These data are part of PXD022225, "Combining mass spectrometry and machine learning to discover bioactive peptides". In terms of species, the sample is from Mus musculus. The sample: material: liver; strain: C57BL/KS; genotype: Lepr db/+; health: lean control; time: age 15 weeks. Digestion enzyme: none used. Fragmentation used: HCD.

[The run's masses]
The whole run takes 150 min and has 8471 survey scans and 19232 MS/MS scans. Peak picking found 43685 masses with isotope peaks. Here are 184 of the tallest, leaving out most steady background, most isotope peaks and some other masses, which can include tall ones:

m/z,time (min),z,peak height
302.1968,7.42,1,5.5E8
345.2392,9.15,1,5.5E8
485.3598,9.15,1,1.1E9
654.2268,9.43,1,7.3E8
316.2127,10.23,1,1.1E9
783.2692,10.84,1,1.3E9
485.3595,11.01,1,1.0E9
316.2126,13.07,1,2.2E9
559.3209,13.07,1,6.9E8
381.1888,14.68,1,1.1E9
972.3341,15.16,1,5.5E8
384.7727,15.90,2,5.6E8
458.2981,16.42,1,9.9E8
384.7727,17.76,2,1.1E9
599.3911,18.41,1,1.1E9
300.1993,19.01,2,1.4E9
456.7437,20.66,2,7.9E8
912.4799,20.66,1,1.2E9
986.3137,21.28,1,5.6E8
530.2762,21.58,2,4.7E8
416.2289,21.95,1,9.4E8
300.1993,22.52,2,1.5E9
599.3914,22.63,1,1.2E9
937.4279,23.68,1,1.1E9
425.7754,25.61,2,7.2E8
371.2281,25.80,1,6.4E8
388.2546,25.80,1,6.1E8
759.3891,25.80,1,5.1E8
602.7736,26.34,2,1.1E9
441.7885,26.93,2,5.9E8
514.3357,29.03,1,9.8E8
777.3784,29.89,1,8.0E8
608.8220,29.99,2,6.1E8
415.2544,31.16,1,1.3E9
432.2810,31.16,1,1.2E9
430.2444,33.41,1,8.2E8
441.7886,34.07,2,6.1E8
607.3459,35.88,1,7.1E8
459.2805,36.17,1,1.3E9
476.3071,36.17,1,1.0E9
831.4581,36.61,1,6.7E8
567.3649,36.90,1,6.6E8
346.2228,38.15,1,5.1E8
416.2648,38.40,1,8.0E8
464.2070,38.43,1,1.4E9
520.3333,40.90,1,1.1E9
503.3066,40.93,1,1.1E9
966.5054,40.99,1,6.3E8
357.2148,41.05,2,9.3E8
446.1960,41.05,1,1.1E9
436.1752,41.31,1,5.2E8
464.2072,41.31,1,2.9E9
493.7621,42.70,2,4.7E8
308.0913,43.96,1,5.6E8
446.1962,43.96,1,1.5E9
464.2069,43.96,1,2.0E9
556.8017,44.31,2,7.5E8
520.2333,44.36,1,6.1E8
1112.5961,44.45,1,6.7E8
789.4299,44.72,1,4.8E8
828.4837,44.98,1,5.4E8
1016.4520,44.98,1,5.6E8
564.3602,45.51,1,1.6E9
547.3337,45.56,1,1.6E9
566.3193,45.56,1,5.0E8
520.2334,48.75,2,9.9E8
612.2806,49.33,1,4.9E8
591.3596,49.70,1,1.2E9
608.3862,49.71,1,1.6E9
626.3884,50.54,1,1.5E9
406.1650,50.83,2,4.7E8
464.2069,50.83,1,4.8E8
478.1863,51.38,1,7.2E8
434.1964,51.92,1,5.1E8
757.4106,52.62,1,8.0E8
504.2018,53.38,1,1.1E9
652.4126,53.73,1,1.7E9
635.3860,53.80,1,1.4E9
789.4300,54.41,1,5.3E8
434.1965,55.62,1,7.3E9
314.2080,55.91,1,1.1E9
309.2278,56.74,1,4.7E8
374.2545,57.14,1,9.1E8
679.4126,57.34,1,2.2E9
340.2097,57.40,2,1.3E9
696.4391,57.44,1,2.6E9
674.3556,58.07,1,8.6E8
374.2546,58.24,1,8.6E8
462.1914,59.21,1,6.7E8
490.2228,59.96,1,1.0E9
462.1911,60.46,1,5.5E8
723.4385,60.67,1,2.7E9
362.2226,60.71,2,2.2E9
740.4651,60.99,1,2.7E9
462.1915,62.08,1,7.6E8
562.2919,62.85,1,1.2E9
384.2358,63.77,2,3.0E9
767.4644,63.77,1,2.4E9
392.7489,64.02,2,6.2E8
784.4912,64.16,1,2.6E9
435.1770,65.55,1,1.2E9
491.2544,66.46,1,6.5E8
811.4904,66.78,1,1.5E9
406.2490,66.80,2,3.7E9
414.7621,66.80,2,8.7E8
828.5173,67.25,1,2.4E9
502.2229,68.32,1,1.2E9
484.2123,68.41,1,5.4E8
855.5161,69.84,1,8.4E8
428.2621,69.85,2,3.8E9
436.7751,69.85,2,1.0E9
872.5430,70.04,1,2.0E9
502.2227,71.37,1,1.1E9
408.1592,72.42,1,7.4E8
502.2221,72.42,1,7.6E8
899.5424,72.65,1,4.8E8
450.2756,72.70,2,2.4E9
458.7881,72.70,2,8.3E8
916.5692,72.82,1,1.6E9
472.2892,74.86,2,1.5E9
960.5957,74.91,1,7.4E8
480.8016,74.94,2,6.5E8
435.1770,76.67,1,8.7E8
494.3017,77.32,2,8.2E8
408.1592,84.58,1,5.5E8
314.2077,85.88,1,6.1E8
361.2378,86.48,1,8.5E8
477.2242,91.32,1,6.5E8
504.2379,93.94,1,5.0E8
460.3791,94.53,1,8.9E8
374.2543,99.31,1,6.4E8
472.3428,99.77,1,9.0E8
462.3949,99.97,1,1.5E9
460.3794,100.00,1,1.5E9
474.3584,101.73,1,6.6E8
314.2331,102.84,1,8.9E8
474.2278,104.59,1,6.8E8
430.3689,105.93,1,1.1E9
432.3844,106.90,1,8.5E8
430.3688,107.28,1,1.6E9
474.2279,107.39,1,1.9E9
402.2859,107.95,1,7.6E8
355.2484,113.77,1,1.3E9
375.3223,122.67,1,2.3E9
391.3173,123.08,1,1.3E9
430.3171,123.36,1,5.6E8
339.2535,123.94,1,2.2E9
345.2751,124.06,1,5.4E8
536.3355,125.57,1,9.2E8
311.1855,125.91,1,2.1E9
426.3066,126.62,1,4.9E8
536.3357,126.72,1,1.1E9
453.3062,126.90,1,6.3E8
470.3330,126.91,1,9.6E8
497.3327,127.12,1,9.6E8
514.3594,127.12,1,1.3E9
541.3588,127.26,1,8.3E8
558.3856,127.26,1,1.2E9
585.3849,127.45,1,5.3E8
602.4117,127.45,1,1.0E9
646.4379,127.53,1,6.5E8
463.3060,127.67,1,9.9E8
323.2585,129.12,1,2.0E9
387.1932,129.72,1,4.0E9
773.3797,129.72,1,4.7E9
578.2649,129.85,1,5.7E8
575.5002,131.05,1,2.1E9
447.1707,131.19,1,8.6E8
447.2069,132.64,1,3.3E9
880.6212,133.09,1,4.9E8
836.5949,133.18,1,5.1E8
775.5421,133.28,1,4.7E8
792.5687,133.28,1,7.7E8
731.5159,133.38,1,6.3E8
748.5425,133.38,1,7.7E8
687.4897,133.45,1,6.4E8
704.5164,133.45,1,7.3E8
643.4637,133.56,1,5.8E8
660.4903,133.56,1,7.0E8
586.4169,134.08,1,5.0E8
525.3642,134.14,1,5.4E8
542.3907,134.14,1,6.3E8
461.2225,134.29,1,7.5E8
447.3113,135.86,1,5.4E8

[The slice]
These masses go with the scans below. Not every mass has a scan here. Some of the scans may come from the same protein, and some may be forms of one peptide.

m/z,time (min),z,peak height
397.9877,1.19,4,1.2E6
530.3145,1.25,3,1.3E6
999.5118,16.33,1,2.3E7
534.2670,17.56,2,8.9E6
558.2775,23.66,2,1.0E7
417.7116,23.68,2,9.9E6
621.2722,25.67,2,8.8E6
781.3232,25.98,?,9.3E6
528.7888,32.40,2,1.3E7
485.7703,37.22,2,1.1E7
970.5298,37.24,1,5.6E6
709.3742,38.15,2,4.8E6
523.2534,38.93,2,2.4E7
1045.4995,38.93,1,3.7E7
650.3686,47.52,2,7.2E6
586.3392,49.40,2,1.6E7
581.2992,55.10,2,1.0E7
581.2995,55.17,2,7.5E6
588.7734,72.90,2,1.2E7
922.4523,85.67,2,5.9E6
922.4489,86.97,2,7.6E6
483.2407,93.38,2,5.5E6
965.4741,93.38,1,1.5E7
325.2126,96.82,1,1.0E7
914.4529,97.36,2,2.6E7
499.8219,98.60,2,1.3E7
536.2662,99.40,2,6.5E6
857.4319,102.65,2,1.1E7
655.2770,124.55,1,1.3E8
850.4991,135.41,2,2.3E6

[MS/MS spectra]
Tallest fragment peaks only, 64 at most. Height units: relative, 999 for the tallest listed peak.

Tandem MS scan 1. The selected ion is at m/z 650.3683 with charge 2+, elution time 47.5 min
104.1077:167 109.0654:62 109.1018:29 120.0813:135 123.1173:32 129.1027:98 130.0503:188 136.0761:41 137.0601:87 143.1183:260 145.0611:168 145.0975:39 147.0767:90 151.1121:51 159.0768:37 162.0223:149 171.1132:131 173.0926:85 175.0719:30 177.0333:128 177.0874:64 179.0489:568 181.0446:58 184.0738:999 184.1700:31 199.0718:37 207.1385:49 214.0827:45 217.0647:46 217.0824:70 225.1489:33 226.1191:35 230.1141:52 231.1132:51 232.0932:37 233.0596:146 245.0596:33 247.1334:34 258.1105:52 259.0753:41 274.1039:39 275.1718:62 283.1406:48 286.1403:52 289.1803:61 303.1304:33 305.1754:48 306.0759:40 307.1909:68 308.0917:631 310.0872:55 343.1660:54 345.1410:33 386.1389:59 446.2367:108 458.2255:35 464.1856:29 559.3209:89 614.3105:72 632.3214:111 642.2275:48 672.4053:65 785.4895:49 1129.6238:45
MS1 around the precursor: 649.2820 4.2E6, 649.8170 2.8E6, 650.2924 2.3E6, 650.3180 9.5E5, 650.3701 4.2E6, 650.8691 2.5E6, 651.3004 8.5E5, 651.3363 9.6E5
Identified fragments:
130.0503 y1-NH3+
143.1183 a2+
147.0767 y1+
171.1132 b2+
275.1718 y2+
286.1403 b3+
446.2367 y4+
559.3209 y5+
672.4053 y6+
785.4895 y7+
1129.6238 y10+
Leading candidate: AVDTQLLLGNKQ, 0.99
Protein: Protein lifeguard 1 (Grina, Q9ESF4)

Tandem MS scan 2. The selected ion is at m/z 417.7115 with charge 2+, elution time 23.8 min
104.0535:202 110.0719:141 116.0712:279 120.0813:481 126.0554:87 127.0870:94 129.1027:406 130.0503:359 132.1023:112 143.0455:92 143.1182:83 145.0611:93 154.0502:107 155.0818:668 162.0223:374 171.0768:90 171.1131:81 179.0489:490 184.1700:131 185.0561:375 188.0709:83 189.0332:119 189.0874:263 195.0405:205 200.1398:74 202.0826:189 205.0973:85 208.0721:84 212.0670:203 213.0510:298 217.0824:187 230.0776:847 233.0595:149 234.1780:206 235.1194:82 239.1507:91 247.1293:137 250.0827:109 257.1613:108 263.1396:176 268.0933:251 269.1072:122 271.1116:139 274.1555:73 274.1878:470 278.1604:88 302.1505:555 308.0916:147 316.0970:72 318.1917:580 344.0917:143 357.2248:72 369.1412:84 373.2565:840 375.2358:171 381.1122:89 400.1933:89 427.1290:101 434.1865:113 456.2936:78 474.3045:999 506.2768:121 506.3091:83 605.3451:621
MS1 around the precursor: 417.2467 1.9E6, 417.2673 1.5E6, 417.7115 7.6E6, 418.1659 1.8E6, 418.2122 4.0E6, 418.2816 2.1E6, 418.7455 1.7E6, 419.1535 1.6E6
Identified fragments:
104.0535 imm. M
202.0826 a2+
212.0670 b2-H2O+
213.0510 b2-NH3+
230.0776 b2+
257.1613 y2-NH3+
274.1878 y2+
344.0917 b3-NH3+
357.2248 int. TVR
373.2565 y3+
456.2936 y4-H2O+
474.3045 y4+
605.3451 y5+
Leading candidate: DNMTVRV, 0.85

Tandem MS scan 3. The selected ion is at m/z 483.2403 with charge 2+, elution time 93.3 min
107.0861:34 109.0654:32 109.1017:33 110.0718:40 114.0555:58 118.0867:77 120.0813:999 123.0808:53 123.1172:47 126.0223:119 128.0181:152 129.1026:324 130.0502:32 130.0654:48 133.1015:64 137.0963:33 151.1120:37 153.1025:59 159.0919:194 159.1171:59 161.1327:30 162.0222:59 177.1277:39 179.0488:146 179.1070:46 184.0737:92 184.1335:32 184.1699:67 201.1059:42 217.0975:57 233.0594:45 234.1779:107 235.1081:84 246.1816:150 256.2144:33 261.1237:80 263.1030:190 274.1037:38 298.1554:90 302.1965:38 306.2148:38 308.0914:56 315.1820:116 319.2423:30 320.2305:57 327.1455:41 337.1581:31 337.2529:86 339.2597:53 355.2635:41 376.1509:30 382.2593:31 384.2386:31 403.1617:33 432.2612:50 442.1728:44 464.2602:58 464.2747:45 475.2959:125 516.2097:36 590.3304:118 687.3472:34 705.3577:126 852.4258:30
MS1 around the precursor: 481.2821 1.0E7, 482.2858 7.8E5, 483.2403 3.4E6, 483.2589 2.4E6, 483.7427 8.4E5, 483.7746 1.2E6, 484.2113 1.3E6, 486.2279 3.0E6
Identified fragments:
114.0555 b1+
118.0867 y1+
120.0813 imm. F
159.0919 imm. W
246.1816 y2+
261.1237 b2+
274.1037 int. DGT
376.1509 b3+
432.2612 y3+
516.2097 b5-H2O+
590.3304 y5+
687.3472 y6-H2O+
705.3577 y6+
852.4258 y7+
Leading candidate: (+42.01)-AFDGTWKV, 0.99
Protein: Fatty acid-binding protein, intestinal (Fabp2, P55050)

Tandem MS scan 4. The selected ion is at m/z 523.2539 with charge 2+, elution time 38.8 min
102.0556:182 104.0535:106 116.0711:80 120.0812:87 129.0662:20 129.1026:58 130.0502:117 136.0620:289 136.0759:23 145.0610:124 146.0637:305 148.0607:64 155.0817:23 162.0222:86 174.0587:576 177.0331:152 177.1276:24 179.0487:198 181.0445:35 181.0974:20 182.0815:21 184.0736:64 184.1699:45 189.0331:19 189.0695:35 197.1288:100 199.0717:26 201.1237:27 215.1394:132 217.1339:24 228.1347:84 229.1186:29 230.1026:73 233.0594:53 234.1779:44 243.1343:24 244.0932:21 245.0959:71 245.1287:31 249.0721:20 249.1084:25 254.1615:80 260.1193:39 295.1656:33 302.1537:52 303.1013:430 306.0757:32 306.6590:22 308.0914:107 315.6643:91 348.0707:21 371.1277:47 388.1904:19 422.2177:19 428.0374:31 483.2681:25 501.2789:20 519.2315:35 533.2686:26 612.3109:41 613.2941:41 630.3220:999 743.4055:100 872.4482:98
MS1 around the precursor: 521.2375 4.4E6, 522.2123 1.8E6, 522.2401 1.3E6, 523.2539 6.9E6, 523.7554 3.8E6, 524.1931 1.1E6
Identified fragments:
102.0556 imm. E
104.0535 imm. M
130.0502 y1-H2O+
146.0637 a1+
148.0607 y1+
174.0587 b1+
215.1394 int. EI-CO
243.1343 int. EI
249.1084 y2+
254.1615 int. PR
303.1013 b2+
306.6590 y5-H2O++
315.6643 y5++
388.1904 a3+
483.2681 int. PRQT
533.2686 y4+
612.3109 y5-H2O+
613.2941 y5-NH3+
630.3220 y5+
743.4055 y6+
872.4482 y7+
Leading candidate: (+42.01)-MEIPRQTE, 0.99
Protein: Sodium-coupled neutral amino acid transporter 3 (Slc38a3, Q9DCP2)

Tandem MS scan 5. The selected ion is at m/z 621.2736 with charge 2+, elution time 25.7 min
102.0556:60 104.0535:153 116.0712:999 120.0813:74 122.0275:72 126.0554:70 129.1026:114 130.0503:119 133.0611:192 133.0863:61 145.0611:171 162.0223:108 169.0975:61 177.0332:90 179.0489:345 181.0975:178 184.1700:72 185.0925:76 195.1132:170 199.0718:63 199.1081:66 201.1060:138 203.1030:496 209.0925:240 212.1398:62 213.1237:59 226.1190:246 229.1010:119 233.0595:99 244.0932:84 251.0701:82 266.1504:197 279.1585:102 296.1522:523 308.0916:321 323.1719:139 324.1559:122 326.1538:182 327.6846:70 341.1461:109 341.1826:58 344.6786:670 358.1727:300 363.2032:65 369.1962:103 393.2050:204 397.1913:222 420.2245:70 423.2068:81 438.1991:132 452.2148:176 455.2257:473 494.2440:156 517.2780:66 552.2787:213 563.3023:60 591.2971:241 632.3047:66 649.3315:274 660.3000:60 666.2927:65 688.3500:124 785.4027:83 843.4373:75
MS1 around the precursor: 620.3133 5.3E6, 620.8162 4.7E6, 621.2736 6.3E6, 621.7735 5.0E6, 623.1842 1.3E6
Identified fragments:
102.0556 a1+
104.0535 imm. M
116.0712 y1+
185.0925 y2-H2O+
199.1081 a2+
203.1030 y2+
209.0925 b2-H2O+
324.1559 b3+
452.2148 int. PPEQ
660.3000 b6-H2O+
Leading candidate: EPPPEQMTESP, 0.75
Protein: Tumor protein D52 (Tpd52, Q62393), if the peptide is right

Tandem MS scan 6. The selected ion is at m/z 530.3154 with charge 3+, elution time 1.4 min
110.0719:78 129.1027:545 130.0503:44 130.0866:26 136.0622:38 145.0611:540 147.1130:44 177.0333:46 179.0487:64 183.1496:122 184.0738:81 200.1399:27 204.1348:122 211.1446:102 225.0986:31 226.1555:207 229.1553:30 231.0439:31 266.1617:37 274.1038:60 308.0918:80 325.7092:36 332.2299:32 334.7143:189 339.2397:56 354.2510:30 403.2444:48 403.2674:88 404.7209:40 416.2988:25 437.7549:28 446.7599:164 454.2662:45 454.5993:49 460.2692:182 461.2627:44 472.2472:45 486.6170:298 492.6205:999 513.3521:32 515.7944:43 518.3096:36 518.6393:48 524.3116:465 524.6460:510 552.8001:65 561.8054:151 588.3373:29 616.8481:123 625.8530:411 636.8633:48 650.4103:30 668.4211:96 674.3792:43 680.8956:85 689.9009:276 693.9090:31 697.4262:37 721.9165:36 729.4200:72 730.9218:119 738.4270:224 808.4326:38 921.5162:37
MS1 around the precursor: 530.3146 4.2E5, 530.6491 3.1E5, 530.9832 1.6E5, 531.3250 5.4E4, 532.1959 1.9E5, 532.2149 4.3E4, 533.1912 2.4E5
Identified fragments:
110.0719 imm. H
129.1027 y1-H2O+
130.0866 y1-NH3+
147.1130 y1+
183.1496 a2+
200.1399 int. KA
204.1348 y2+
211.1446 b2+
225.0986 int. SH
226.1555 int. PK
266.1617 int. HK
332.2299 y3+
334.7143 y6++
339.2397 b3+
354.2510 int. PKK
403.2444 y7++
403.2674 y4+
437.7549 y8-H2O++
446.7599 y8++
460.2692 y12+++
461.2627 b8++
492.6205 y13+++
524.3116 prec-H2O+++
524.6460 prec-H2O+++ isotope
552.8001 y10-H2O++
561.8054 y10++
616.8481 y11-H2O++
625.8530 y11++
668.4211 y6+
680.8956 y12-H2O++
689.9009 y12++
697.4262 b6+
721.9165 b13++
729.4200 y13-H2O++
738.4270 y13++
921.5162 b8+
Leading candidate: LPKKTESHHKAKGK, 0.99
Protein: Histone H2A type 1-B (H2ac4, C0HKE1) (or a close relative)

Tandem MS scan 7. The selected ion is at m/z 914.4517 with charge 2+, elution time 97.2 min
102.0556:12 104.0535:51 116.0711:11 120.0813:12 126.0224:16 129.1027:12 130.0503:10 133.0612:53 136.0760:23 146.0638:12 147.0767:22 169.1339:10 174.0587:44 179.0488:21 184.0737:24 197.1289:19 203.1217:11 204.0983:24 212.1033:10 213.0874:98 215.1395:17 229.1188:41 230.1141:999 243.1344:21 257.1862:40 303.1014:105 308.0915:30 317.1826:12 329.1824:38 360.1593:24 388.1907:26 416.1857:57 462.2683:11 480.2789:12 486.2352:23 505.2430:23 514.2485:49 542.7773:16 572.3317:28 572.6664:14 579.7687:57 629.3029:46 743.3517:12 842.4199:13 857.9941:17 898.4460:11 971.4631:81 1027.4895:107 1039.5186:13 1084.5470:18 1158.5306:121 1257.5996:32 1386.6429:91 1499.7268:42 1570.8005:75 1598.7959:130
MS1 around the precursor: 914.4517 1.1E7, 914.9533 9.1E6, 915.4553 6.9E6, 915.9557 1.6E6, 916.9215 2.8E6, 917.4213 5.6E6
Identified fragments:
102.0556 imm. E
104.0535 imm. M
133.0612 y1+
146.0638 a1+
169.1339 int. VP-CO
174.0587 b1+
197.1289 int. VP
212.1033 y2-H2O+
213.0874 y2-NH3+
215.1395 int. EI-CO
229.1188 int. VE
230.1141 y2+
243.1344 int. EI
303.1014 b2+
329.1824 y3+
360.1593 int. EMV
388.1907 a3+
416.1857 b3+
505.2430 b8-H2O++
514.2485 b8++
579.7687 b9++
629.3029 b10++
743.3517 int. PRQTEM
898.4460 b7+
1027.4895 b8+
1158.5306 b9+
1257.5996 b10+
1386.6429 b11+
1499.7268 b12+
1570.8005 a13+
1598.7959 b13+
Leading candidate: (+42.01)-MEIPRQTEMVELVPN, 0.99
Protein: Sodium-coupled neutral amino acid transporter 3 (Slc38a3, Q9DCP2)

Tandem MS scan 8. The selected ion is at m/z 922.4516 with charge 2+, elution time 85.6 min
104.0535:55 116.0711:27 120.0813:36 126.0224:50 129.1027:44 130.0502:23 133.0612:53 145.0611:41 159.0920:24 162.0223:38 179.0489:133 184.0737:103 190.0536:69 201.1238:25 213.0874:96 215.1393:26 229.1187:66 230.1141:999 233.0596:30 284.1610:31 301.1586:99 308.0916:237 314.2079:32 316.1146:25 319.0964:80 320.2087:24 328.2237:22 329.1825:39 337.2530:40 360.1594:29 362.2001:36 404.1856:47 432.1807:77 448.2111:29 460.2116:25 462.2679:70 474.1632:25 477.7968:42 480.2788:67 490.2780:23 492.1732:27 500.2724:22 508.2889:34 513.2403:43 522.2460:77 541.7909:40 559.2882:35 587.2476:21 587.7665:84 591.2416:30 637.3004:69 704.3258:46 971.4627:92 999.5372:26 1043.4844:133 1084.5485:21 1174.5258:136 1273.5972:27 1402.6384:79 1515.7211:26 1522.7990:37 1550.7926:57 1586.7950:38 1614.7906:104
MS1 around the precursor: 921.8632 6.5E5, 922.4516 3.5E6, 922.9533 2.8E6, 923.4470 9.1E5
Compared with scan 7, the neutral mass is about 16.00 Da heavier. Recurring here: that scan's y1+, y2+ and y3+. Moved by the same mass, divided by the ion's charge: that scan's b1+ to 190.0536, b2+ to 319.0964, b3+ to 432.1807, b8+ to 1043.4844, b8++ to 522.2460.
Identified fragments:
104.0535 imm. M
133.0612 y1+
190.0536 b1+
201.1238 int. VE-CO
213.0874 y2-NH3+
229.1187 int. VE
230.1141 y2+
319.0964 b2+
329.1825 y3+
360.1594 int. EMV
404.1856 a3+
432.1807 b3+
513.2403 b8-H2O++
522.2460 b8++
587.7665 b9++
637.3004 b10++
1043.4844 b8+
1174.5258 b9+
1273.5972 b10+
1402.6384 b11+
1515.7211 b12+
1550.7926 b13-CH4SO+
1586.7950 a13+
1614.7906 b13+
Leading candidate: (+42.01)-M(+15.99)EIPRQTEMVELVPN, 0.99
Protein: Sodium-coupled neutral amino acid transporter 3 (Slc38a3, Q9DCP2)

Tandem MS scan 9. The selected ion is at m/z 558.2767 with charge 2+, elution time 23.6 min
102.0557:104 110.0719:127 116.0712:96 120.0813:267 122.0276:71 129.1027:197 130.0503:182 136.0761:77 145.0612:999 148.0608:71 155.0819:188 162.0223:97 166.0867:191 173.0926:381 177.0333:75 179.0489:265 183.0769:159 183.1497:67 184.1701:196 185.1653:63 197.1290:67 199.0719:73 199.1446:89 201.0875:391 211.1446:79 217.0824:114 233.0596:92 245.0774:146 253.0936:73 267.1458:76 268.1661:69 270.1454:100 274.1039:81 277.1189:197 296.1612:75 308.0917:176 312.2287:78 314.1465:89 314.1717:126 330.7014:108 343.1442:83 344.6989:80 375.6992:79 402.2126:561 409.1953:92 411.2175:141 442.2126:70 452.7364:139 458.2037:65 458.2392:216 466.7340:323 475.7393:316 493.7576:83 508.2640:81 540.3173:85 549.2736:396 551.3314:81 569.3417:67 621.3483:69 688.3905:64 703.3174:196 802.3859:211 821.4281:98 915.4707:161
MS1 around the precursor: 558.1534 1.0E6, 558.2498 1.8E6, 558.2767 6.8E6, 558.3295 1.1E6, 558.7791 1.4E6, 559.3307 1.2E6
Identified fragments:
102.0557 a1+
110.0719 imm. H
120.0813 imm. F
166.0867 y1+
173.0926 a2+
183.0769 b2-H2O+
201.0875 b2+
217.0824 int. DE-CO
245.0774 int. DE
253.0936 int. HD
277.1189 y2-H2O+
296.1612 b3-H2O+
314.1717 b3+
344.6989 b6-H2O++
402.2126 b7-H2O++
409.1953 int. RHD
411.2175 b7++
458.2392 y7++
466.7340 b8-H2O++
475.7393 b8++
493.7576 y8++
508.2640 int. VRHD
549.2736 prec-H2O++
551.3314 b5-H2O+
569.3417 b5+
688.3905 b6-H2O+
703.3174 y5+
802.3859 y6+
821.4281 b7+
915.4707 y7+
Leading candidate: EALVRHDEF, 0.99
Protein: Calumenin (Calu, O35887)

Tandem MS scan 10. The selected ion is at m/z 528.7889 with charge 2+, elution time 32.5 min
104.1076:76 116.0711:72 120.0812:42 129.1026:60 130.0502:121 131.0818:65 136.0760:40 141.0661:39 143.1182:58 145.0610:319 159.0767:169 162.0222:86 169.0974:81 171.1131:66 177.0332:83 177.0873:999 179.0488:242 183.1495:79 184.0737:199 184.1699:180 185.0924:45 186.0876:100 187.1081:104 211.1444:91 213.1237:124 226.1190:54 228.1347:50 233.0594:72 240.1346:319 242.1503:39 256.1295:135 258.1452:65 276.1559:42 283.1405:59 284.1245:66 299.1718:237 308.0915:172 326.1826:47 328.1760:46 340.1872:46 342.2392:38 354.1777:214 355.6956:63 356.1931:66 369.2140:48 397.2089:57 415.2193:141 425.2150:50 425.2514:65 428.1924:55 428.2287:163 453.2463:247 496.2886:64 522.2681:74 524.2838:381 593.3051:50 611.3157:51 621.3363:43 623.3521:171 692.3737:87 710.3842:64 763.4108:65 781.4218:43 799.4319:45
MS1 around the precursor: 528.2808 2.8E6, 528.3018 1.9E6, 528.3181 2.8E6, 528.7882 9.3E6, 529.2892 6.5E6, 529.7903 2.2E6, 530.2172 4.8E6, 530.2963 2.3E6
Identified fragments:
159.0767 y2-H2O+
177.0873 y2+
228.1347 b2+
240.1346 int. GTV-H2O
256.1295 int. PGT
258.1452 int. GTV
283.1405 int. QPG
356.1931 b3+
425.2514 a4+
453.2463 b4+
593.3051 b6-H2O+
611.3157 b6+
692.3737 b7-H2O+
710.3842 b7+
Leading candidate: LNQPGTVVASA, 0.60 / LNQPGTVAVSA, 0.35
Protein: WD repeat domain phosphoinositide-interacting protein 4 (Wdr45, Q91VM3), if the peptide is right

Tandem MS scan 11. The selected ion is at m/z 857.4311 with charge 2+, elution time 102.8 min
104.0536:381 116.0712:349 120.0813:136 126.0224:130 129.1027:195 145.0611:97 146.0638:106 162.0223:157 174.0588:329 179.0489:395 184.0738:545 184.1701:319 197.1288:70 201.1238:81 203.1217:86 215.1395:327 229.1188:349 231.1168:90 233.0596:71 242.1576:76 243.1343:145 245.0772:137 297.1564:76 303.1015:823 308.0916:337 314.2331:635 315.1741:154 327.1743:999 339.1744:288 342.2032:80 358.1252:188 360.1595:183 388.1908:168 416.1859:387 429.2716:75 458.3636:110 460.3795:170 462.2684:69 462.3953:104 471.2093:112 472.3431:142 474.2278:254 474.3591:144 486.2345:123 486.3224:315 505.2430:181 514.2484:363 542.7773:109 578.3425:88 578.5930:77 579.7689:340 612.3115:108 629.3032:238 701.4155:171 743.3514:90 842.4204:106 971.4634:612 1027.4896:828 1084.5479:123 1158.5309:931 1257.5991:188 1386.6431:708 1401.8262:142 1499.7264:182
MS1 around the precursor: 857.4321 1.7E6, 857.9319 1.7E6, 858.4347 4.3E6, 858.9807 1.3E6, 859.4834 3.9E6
Against scan 7, this peptide measures about 114.04 Da lighter. Recurring here: scan 7's b8+, b8++, b9+, b9++, b10+, b10++, b11+ and b12+. Moved by the same mass: that scan's y2+ to 116.0712 (y1+ here), y3+ to 215.1395 (y2+ here).
Identified fragments:
104.0536 imm. M
116.0712 y1+
146.0638 a1+
174.0588 b1+
197.1288 y2-H2O+
201.1238 int. VE-CO
203.1217 int. MV-CO
215.1395 y2+
229.1188 int. VE
231.1168 int. MV
243.1343 int. EI
303.1015 b2+
342.2032 int. VEL
360.1595 int. EMV
388.1908 a3+
416.1859 b3+
505.2430 b8-H2O++
514.2484 b8++
579.7689 b9++
612.3115 int. PRQTE
629.3032 b10++
743.3514 int. PRQTEM
1027.4896 b8+
1158.5309 b9+
1257.5991 b10+
1386.6431 b11+
1499.7264 b12+
Leading candidate: (+42.01)-MEIPRQTEMVELVP, 0.99
Protein: Sodium-coupled neutral amino acid transporter 3 (Slc38a3, Q9DCP2)

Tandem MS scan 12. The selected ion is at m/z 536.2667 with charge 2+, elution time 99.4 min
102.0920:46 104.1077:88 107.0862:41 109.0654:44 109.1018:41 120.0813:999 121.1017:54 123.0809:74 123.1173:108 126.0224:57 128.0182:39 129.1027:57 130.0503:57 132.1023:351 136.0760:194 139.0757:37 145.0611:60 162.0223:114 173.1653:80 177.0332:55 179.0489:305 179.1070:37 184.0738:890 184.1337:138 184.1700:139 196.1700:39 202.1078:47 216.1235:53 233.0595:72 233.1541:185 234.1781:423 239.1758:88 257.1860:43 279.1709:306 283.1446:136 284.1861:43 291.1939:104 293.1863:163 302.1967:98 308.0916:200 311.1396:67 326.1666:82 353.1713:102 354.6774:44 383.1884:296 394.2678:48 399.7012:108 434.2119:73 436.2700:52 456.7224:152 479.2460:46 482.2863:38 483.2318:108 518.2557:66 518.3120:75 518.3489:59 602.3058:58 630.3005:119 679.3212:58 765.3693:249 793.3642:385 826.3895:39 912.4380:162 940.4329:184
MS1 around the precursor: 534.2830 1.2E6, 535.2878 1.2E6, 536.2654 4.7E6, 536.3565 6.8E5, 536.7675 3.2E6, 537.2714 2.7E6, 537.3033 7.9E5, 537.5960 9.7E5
Identified fragments:
120.0813 imm. F
132.1023 y1+
136.0760 imm. Y
279.1709 y2+
479.2460 y7++
483.2318 b5+
602.3058 a6+
630.3005 b6+
679.3212 int. PDRFY
765.3693 a7+
793.3642 b7+
826.3895 int. PDRFYF
912.4380 a8+
940.4329 b8+
Leading candidate: GGPDRFYFL, 0.90
Protein: DNA (cytosine-5)-methyltransferase 1 (Dnmt1, P13864)

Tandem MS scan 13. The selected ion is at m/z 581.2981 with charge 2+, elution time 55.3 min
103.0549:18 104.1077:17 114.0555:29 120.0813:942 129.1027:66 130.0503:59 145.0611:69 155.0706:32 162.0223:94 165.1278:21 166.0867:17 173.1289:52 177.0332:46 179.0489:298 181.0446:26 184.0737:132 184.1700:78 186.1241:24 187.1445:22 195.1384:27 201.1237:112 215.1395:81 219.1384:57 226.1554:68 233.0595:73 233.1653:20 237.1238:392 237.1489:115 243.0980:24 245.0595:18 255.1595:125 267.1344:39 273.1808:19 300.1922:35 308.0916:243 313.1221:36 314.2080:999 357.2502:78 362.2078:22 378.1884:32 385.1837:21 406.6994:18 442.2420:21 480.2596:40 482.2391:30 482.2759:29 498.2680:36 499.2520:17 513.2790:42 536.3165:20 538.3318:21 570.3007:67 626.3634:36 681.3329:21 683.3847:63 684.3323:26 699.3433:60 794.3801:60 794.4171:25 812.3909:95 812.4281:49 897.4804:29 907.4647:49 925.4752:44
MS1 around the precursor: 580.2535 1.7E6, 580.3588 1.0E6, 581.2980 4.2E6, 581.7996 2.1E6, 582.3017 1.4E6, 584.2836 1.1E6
Identified fragments:
114.0555 b1+
120.0813 imm. F
237.1238 y2+
243.0980 b2+
378.1884 b9++
406.6994 b10++
499.2520 b5+
684.3323 b8+
794.3801 b10-H2O+
812.3909 b10+
897.4804 a11+
907.4647 b11-H2O+
925.4752 b11+
Leading candidate: (+42.01)-AEGKAGGAAGLFA, 0.99
Protein: Bridging integrator 2 (Bin2, D3Z6Q9)

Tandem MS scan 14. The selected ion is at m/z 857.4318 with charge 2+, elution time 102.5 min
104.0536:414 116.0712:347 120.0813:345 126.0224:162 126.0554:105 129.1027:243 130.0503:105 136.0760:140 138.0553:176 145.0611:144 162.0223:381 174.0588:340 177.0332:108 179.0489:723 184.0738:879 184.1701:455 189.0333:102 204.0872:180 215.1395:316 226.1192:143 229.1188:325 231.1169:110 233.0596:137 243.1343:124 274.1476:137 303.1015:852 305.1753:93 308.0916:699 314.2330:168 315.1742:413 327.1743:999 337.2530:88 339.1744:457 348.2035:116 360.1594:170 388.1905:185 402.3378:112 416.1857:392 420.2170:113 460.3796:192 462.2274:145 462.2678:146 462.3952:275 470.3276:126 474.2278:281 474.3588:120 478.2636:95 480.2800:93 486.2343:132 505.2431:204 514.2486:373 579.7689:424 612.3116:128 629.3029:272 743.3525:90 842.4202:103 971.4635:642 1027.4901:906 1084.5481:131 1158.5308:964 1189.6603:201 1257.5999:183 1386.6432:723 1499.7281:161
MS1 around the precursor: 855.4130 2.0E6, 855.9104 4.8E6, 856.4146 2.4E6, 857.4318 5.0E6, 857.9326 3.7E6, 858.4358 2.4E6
The same precursor as scan 11 and at about the same time. The peaks in common include scan 11's b9+, b9++, b10+, b10++, b11+, b12+, y1+ and y2+.
Identified fragments:
104.0536 imm. M
116.0712 y1+
174.0588 b1+
215.1395 y2+
303.1015 b2+
360.1594 int. EMV
388.1905 a3+
416.1857 b3+
505.2431 b8-H2O++
514.2486 b8++
579.7689 b9++
612.3116 int. PRQTE
629.3029 b10++
743.3525 int. PRQTEM
1027.4901 b8+
1158.5308 b9+
1257.5999 b10+
1386.6432 b11+
1499.7281 b12+
Leading candidate: (+42.01)-MEIPRQTEMVELVP, 0.99
Protein: Sodium-coupled neutral amino acid transporter 3 (Slc38a3, Q9DCP2)

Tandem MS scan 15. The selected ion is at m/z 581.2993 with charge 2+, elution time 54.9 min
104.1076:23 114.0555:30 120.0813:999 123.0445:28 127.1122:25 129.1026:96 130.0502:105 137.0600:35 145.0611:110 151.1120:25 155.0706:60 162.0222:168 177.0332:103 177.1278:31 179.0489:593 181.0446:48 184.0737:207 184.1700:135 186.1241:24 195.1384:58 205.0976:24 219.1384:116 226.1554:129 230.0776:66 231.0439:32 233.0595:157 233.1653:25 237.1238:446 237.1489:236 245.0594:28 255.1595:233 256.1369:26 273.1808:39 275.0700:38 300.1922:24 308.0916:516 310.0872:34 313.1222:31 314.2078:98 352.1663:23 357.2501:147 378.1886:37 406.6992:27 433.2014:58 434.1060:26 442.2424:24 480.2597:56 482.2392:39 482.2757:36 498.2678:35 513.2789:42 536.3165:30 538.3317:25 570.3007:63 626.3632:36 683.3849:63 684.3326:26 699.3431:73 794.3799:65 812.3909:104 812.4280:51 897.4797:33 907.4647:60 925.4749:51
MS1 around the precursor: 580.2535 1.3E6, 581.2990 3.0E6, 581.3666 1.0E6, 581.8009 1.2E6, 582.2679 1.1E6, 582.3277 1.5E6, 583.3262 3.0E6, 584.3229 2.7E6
Same precursor as scan 13 and at about the same time. Recurring here: scan 13's b1+, b8+, b9++, b10+, b10++, b11+ and y2+.
Identified fragments:
114.0555 b1+
120.0813 imm. F
237.1238 y2+
378.1886 b9++
406.6992 b10++
684.3326 b8+
794.3799 b10-H2O+
812.3909 b10+
897.4797 a11+
907.4647 b11-H2O+
925.4749 b11+
Leading candidate: (+42.01)-AEGKAGGAAGLFA, 0.90
Protein: Bridging integrator 2 (Bin2, D3Z6Q9)

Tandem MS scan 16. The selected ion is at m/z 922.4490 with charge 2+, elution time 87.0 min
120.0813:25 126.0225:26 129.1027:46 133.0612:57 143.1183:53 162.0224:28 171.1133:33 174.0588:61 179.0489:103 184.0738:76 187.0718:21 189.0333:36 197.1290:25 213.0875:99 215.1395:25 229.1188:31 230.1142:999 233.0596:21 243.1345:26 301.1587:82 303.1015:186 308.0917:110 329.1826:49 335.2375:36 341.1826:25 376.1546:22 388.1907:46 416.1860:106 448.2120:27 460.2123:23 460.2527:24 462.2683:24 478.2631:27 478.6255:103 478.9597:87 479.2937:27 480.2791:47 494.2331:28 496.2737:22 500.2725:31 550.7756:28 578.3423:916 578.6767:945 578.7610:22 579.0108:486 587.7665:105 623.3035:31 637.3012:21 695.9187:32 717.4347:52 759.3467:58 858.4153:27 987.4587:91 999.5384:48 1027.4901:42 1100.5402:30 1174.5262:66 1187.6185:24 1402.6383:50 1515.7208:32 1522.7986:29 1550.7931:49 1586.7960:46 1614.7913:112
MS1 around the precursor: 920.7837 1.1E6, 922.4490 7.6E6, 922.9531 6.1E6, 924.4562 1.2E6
The same precursor as scan 8. A modification may sit on another residue here, which would move the fragments between the two sites. Shared peaks include that scan's b9++, b10++, b11+, b12+, b13+, y1+, y2+ and y3+.
Identified fragments:
133.0612 y1+
174.0588 b1+
213.0875 y2-NH3+
230.1142 y2+
303.1015 b2+
329.1826 y3+
376.1546 int. EM(+15.99)V
388.1907 a3+
416.1860 b3+
578.7610 b9-H2O++
587.7665 b9++
637.3012 b10++
759.3467 int. PRQTEM(+15.99)
1027.4901 b8+
1174.5262 b9+
1402.6383 b11+
1515.7208 b12+
1550.7931 b13-CH4SO+
1586.7960 a13+
1614.7913 b13+
Leading candidate: (+42.01)-MEIPRQTEM(+15.99)VELVPN, 0.99
Protein: Sodium-coupled neutral amino acid transporter 3 (Slc38a3, Q9DCP2)

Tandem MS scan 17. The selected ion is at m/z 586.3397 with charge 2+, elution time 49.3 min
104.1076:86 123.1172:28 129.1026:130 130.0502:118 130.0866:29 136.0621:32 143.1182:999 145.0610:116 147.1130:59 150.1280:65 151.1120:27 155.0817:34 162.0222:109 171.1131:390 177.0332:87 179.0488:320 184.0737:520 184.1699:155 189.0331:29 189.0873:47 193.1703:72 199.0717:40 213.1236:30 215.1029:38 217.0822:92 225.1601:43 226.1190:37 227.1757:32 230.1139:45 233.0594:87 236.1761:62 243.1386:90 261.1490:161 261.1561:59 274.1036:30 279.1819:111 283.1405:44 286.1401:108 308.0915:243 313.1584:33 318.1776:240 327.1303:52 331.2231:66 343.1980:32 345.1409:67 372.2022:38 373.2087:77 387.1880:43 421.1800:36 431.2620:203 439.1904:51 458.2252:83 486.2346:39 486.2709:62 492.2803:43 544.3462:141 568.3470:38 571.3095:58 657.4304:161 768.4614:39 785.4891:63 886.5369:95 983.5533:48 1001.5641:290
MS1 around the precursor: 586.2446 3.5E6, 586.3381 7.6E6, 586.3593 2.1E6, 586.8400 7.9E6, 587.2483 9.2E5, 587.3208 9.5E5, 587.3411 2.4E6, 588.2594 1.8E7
Compared with scan 1, this peptide measures about 128.06 Da lighter. The peaks in common include scan 1's b2+ and b3+. Moved by the same mass: that scan's y2+ to 147.1130 (y1+ here), y4+ to 318.1776 (y3+ here), y5+ to 431.2620 (y4+ here), y6+ to 544.3462 (y5+ here), y7+ to 657.4304 (y6+ here).
Identified fragments:
129.1026 y1-H2O+
130.0866 y1-NH3+
143.1182 a2+
147.1130 y1+
171.1131 b2+
189.0873 int. DT-CO
199.0717 int. DT-H2O
215.1029 int. VD
217.0822 int. DT
227.1757 int. LL
230.1139 int. TQ
261.1561 y2+
286.1401 b3+
318.1776 y3+
327.1303 int. DTQ-H2O
343.1980 int. TQL
345.1409 int. DTQ
387.1880 b4+
431.2620 y4+
458.2252 int. DTQL
492.2803 y9-H2O++
544.3462 y5+
657.4304 y6+
768.4614 y7-NH3+
785.4891 y7+
886.5369 y8+
983.5533 y9-H2O+
1001.5641 y9+
Leading candidate: AVDTQLLLGNK, 0.99
Protein: Protein lifeguard 1 (Grina, Q9ESF4)

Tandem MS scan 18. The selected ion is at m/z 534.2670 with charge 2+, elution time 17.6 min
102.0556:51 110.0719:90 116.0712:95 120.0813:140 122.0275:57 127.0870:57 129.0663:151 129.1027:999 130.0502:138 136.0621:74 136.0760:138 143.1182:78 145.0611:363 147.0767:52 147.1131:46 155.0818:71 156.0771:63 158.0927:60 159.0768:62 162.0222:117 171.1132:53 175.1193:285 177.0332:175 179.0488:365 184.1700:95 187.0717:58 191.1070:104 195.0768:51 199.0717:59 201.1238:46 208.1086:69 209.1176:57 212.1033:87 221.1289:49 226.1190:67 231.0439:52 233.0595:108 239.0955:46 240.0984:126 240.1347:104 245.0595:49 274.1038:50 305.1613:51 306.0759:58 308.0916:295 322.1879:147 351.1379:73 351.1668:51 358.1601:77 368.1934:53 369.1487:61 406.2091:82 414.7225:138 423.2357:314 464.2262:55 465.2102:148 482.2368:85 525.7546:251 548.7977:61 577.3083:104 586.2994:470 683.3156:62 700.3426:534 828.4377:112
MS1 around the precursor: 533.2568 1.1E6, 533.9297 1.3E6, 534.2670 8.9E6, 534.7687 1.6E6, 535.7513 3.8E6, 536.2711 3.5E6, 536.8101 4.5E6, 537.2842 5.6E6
Identified fragments:
120.0813 imm. F
136.0760 imm. Y
158.0927 y1-NH3+
175.1193 y1+
212.1033 a2+
240.0984 b2+
305.1613 y2-NH3+
322.1879 y2+
351.1668 b3-NH3+
368.1934 b3+
406.2091 y3-NH3+
414.7225 y6++
423.2357 y3+
464.2262 b4-H2O+
465.2102 b4-NH3+
482.2368 b4+
525.7546 prec-NH3++
586.2994 y4+
683.3156 y5-NH3+
700.3426 y5+
828.4377 y6+
Leading candidate: (-17.03)-QQKNYTFR, 0.99
Protein: Antigen-presenting glycoprotein CD1d1 (Cd1d1, P11609) (or a close relative)

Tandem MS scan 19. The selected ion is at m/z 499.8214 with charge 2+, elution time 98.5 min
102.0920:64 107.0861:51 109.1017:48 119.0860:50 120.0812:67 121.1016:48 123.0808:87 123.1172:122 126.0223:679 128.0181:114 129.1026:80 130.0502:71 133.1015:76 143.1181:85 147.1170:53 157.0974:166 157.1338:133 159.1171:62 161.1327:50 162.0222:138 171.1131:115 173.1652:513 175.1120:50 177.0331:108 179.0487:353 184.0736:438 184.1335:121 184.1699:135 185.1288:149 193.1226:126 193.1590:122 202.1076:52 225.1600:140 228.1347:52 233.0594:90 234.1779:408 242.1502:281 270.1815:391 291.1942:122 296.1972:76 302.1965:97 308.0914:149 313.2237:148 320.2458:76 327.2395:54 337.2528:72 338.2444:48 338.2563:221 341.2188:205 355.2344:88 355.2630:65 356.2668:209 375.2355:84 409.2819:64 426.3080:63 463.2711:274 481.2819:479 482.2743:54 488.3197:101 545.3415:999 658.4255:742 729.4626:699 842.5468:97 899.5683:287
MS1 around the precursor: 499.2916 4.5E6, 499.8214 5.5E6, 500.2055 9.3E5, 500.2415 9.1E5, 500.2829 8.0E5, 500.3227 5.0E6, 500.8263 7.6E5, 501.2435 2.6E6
Identified fragments:
129.1026 a2+
157.0974 b2+
242.1502 int. GLA
270.1815 b3+
313.2237 a4+
341.2188 b4+
355.2344 int. GLAL
375.2355 y3+
488.3197 y4+
545.3415 y5+
658.4255 y6+
729.4626 y7+
842.5468 y8+
899.5683 y9+
Leading candidate: VGLALGLRSL, 0.99
Protein: Transmembrane protein 205 (Tmem205, Q91XE8)

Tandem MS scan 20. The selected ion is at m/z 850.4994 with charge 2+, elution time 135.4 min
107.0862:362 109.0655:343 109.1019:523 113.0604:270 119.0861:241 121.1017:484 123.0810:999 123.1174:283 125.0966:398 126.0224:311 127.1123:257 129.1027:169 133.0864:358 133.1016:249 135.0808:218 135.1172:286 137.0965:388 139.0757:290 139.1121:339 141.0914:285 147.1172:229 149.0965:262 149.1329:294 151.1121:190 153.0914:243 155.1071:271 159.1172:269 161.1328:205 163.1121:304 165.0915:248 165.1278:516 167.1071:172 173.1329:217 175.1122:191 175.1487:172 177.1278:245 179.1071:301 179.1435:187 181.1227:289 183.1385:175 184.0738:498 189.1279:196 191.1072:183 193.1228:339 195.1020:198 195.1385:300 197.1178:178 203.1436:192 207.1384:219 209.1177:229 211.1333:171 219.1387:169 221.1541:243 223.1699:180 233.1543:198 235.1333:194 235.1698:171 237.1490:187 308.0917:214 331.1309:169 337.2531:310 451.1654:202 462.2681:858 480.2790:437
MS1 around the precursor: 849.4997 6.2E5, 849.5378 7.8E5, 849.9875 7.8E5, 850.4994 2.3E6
Identified fragments: no ion series assigned
Leading candidate: unidentified

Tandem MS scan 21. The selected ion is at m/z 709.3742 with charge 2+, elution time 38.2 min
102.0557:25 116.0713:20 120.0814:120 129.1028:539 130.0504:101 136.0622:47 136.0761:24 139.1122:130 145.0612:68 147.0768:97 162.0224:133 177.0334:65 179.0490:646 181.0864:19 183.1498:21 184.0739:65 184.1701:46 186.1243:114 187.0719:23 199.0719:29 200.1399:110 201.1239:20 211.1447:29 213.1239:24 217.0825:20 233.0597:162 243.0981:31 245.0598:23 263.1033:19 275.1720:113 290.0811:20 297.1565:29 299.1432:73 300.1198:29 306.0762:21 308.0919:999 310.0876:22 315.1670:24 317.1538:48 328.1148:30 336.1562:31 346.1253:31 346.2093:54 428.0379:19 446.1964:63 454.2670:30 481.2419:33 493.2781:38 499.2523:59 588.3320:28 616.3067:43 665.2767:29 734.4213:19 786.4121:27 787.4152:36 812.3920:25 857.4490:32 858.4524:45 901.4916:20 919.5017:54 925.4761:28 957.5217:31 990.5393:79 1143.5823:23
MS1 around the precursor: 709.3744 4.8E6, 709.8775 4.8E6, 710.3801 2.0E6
Relative to scan 15, the neutral mass is about 256.15 Da heavier. Recurring here: that scan's b10+ and b11+. Moved by the same mass: that scan's y2+ to 493.2781 (y4+ here).
Identified fragments:
102.0557 imm. E
120.0814 imm. F
130.0504 y1-NH3+
147.0768 y1+
243.0981 b2+
275.1720 y2+
300.1198 b3+
346.2093 y3+
481.2419 b5-H2O+
493.2781 y4+
499.2523 b5+
588.3320 y13++
734.4213 y7+
812.3920 b10+
919.5017 y10+
925.4761 b11+
990.5393 y11+
1143.5823 b13+
Leading candidate: (+42.01)-AEGKAGGAAGLFAKQ, 0.99
Protein: Bridging integrator 2 (Bin2, D3Z6Q9)

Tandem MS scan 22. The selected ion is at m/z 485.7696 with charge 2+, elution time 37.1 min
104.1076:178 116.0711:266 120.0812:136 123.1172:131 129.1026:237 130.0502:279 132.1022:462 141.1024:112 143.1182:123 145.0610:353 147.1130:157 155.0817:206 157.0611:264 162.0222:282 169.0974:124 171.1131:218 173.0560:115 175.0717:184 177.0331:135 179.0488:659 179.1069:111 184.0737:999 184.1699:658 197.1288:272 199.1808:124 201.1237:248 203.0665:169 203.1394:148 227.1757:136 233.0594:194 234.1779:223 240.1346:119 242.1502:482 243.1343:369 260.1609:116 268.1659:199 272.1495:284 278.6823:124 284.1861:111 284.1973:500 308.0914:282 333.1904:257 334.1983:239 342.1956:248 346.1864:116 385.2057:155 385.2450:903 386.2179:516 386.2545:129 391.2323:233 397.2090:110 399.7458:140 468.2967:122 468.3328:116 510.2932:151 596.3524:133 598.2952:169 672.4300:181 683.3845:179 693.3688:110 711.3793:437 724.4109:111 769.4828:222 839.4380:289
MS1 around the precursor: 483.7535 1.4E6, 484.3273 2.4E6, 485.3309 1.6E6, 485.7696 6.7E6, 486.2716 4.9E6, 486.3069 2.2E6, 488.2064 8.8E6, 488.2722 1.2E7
Identified fragments:
132.1022 y1+
145.0610 a2+
173.0560 b2+
242.1502 y2-H2O+
243.1343 y2-NH3+
260.1609 y2+
391.2323 y7-NH3++
399.7458 y7++
598.2952 b6+
683.3845 a7+
693.3688 b7-H2O+
711.3793 b7+
839.4380 b8+
Leading candidate: DGPTRALQI, 0.85
Protein: Vacuolar protein sorting 13D (Vps13d, B1ART2)

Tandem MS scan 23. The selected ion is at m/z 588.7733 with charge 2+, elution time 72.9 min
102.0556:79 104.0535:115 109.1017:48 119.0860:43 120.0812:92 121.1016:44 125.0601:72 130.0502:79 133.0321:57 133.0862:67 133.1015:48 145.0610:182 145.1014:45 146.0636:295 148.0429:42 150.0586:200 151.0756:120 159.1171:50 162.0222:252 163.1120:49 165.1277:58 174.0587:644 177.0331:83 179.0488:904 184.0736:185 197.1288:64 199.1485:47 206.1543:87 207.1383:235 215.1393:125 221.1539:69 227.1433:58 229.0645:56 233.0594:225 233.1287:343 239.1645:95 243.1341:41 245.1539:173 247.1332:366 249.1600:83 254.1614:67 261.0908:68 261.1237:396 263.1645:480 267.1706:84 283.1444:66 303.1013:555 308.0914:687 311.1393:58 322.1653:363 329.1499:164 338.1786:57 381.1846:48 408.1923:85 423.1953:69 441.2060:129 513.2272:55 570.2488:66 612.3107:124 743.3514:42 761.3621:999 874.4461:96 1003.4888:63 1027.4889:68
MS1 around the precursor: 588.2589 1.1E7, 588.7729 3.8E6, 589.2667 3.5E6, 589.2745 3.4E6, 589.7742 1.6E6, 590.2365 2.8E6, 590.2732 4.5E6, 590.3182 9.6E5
Compared with scan 4, the neutral mass is about 131.04 Da heavier. Shared peaks include scan 4's b1+ and b2+. Moved by the same mass, divided by the ion's charge: that scan's y5+ to 761.3621 (y6+ here), y5++ to 381.1846 (y6++ here), y6+ to 874.4461 (y7+ here), y7+ to 1003.4888 (y8+ here).
Identified fragments:
102.0556 imm. E
104.0535 imm. M
146.0636 a1+
150.0586 y1+
174.0587 b1+
261.0908 y2-H2O+
303.1013 b2+
381.1846 y6++
612.3107 int. PRQTE
743.3514 y6-H2O+
761.3621 y6+
874.4461 y7+
1003.4888 y8+
1027.4889 b8+
Leading candidate: (+42.01)-MEIPRQTEM, 0.98
Protein: Sodium-coupled neutral amino acid transporter 3 (Slc38a3, Q9DCP2)

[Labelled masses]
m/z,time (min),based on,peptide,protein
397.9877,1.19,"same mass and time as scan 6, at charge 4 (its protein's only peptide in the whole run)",LPKKTESHHKAKGK,H2ac4 (or a close relative) (rests on one peptide)
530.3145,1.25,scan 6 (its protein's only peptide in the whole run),LPKKTESHHKAKGK,H2ac4 (or a close relative) (rests on one peptide)
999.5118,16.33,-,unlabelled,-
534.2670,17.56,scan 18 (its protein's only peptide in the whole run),(-17.03)-QQKNYTFR,Cd1d1 (or a close relative) (rests on one peptide)
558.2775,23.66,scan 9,EALVRHDEF,Calu
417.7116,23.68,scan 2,DNMTVRV,-
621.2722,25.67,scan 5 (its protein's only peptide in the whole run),EPPPEQMTESP (uncertain),"Tpd52, if the peptide is right (rests on one peptide)"
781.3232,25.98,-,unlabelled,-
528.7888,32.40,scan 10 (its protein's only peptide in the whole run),LNQPGTVVASA (uncertain),"Wdr45, if the peptide is right (rests on one peptide)"
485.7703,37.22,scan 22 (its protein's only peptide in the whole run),DGPTRALQI,Vps13d (rests on one peptide)
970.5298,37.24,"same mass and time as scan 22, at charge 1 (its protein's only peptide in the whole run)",DGPTRALQI,Vps13d (rests on one peptide)
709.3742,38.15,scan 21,(+42.01)-AEGKAGGAAGLFAKQ,Bin2
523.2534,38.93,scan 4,(+42.01)-MEIPRQTE,Slc38a3
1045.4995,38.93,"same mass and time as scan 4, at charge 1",(+42.01)-MEIPRQTE,Slc38a3
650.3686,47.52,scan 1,AVDTQLLLGNKQ,Grina
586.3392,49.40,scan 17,AVDTQLLLGNK,Grina
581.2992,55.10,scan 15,(+42.01)-AEGKAGGAAGLFA,Bin2
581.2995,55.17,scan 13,(+42.01)-AEGKAGGAAGLFA,Bin2
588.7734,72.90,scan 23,(+42.01)-MEIPRQTEM,Slc38a3
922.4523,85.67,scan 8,(+42.01)-M(+15.99)EIPRQTEMVELVPN,Slc38a3
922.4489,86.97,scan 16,(+42.01)-MEIPRQTEM(+15.99)VELVPN,Slc38a3
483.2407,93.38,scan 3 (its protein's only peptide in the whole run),(+42.01)-AFDGTWKV,Fabp2 (rests on one peptide)
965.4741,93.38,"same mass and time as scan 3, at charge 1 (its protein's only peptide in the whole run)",(+42.01)-AFDGTWKV,Fabp2 (rests on one peptide)
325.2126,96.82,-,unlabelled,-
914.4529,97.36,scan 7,(+42.01)-MEIPRQTEMVELVPN,Slc38a3
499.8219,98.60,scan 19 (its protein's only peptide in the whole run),VGLALGLRSL,Tmem205 (rests on one peptide)
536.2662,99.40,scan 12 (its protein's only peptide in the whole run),GGPDRFYFL,Dnmt1 (rests on one peptide)
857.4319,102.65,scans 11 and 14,(+42.01)-MEIPRQTEMVELVP,Slc38a3
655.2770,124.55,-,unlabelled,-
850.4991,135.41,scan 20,unlabelled,-

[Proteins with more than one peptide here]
- Scans 1 and 17: 2 peptides of Protein lifeguard 1 (Grina, Q9ESF4). These scans cover residues 299-310 of its 345 residues.
- Scans 4, 7, 8, 11, 14, 16 and 23: 4 peptides of Sodium-coupled neutral amino acid transporter 3 (Slc38a3, Q9DCP2). These scans cover residues 1-15 of its 505 residues.
- Scans 13, 15 and 21: 2 peptides of Bridging integrator 2 (Bin2, D3Z6Q9). These scans cover residues 2-16 of its 489 residues.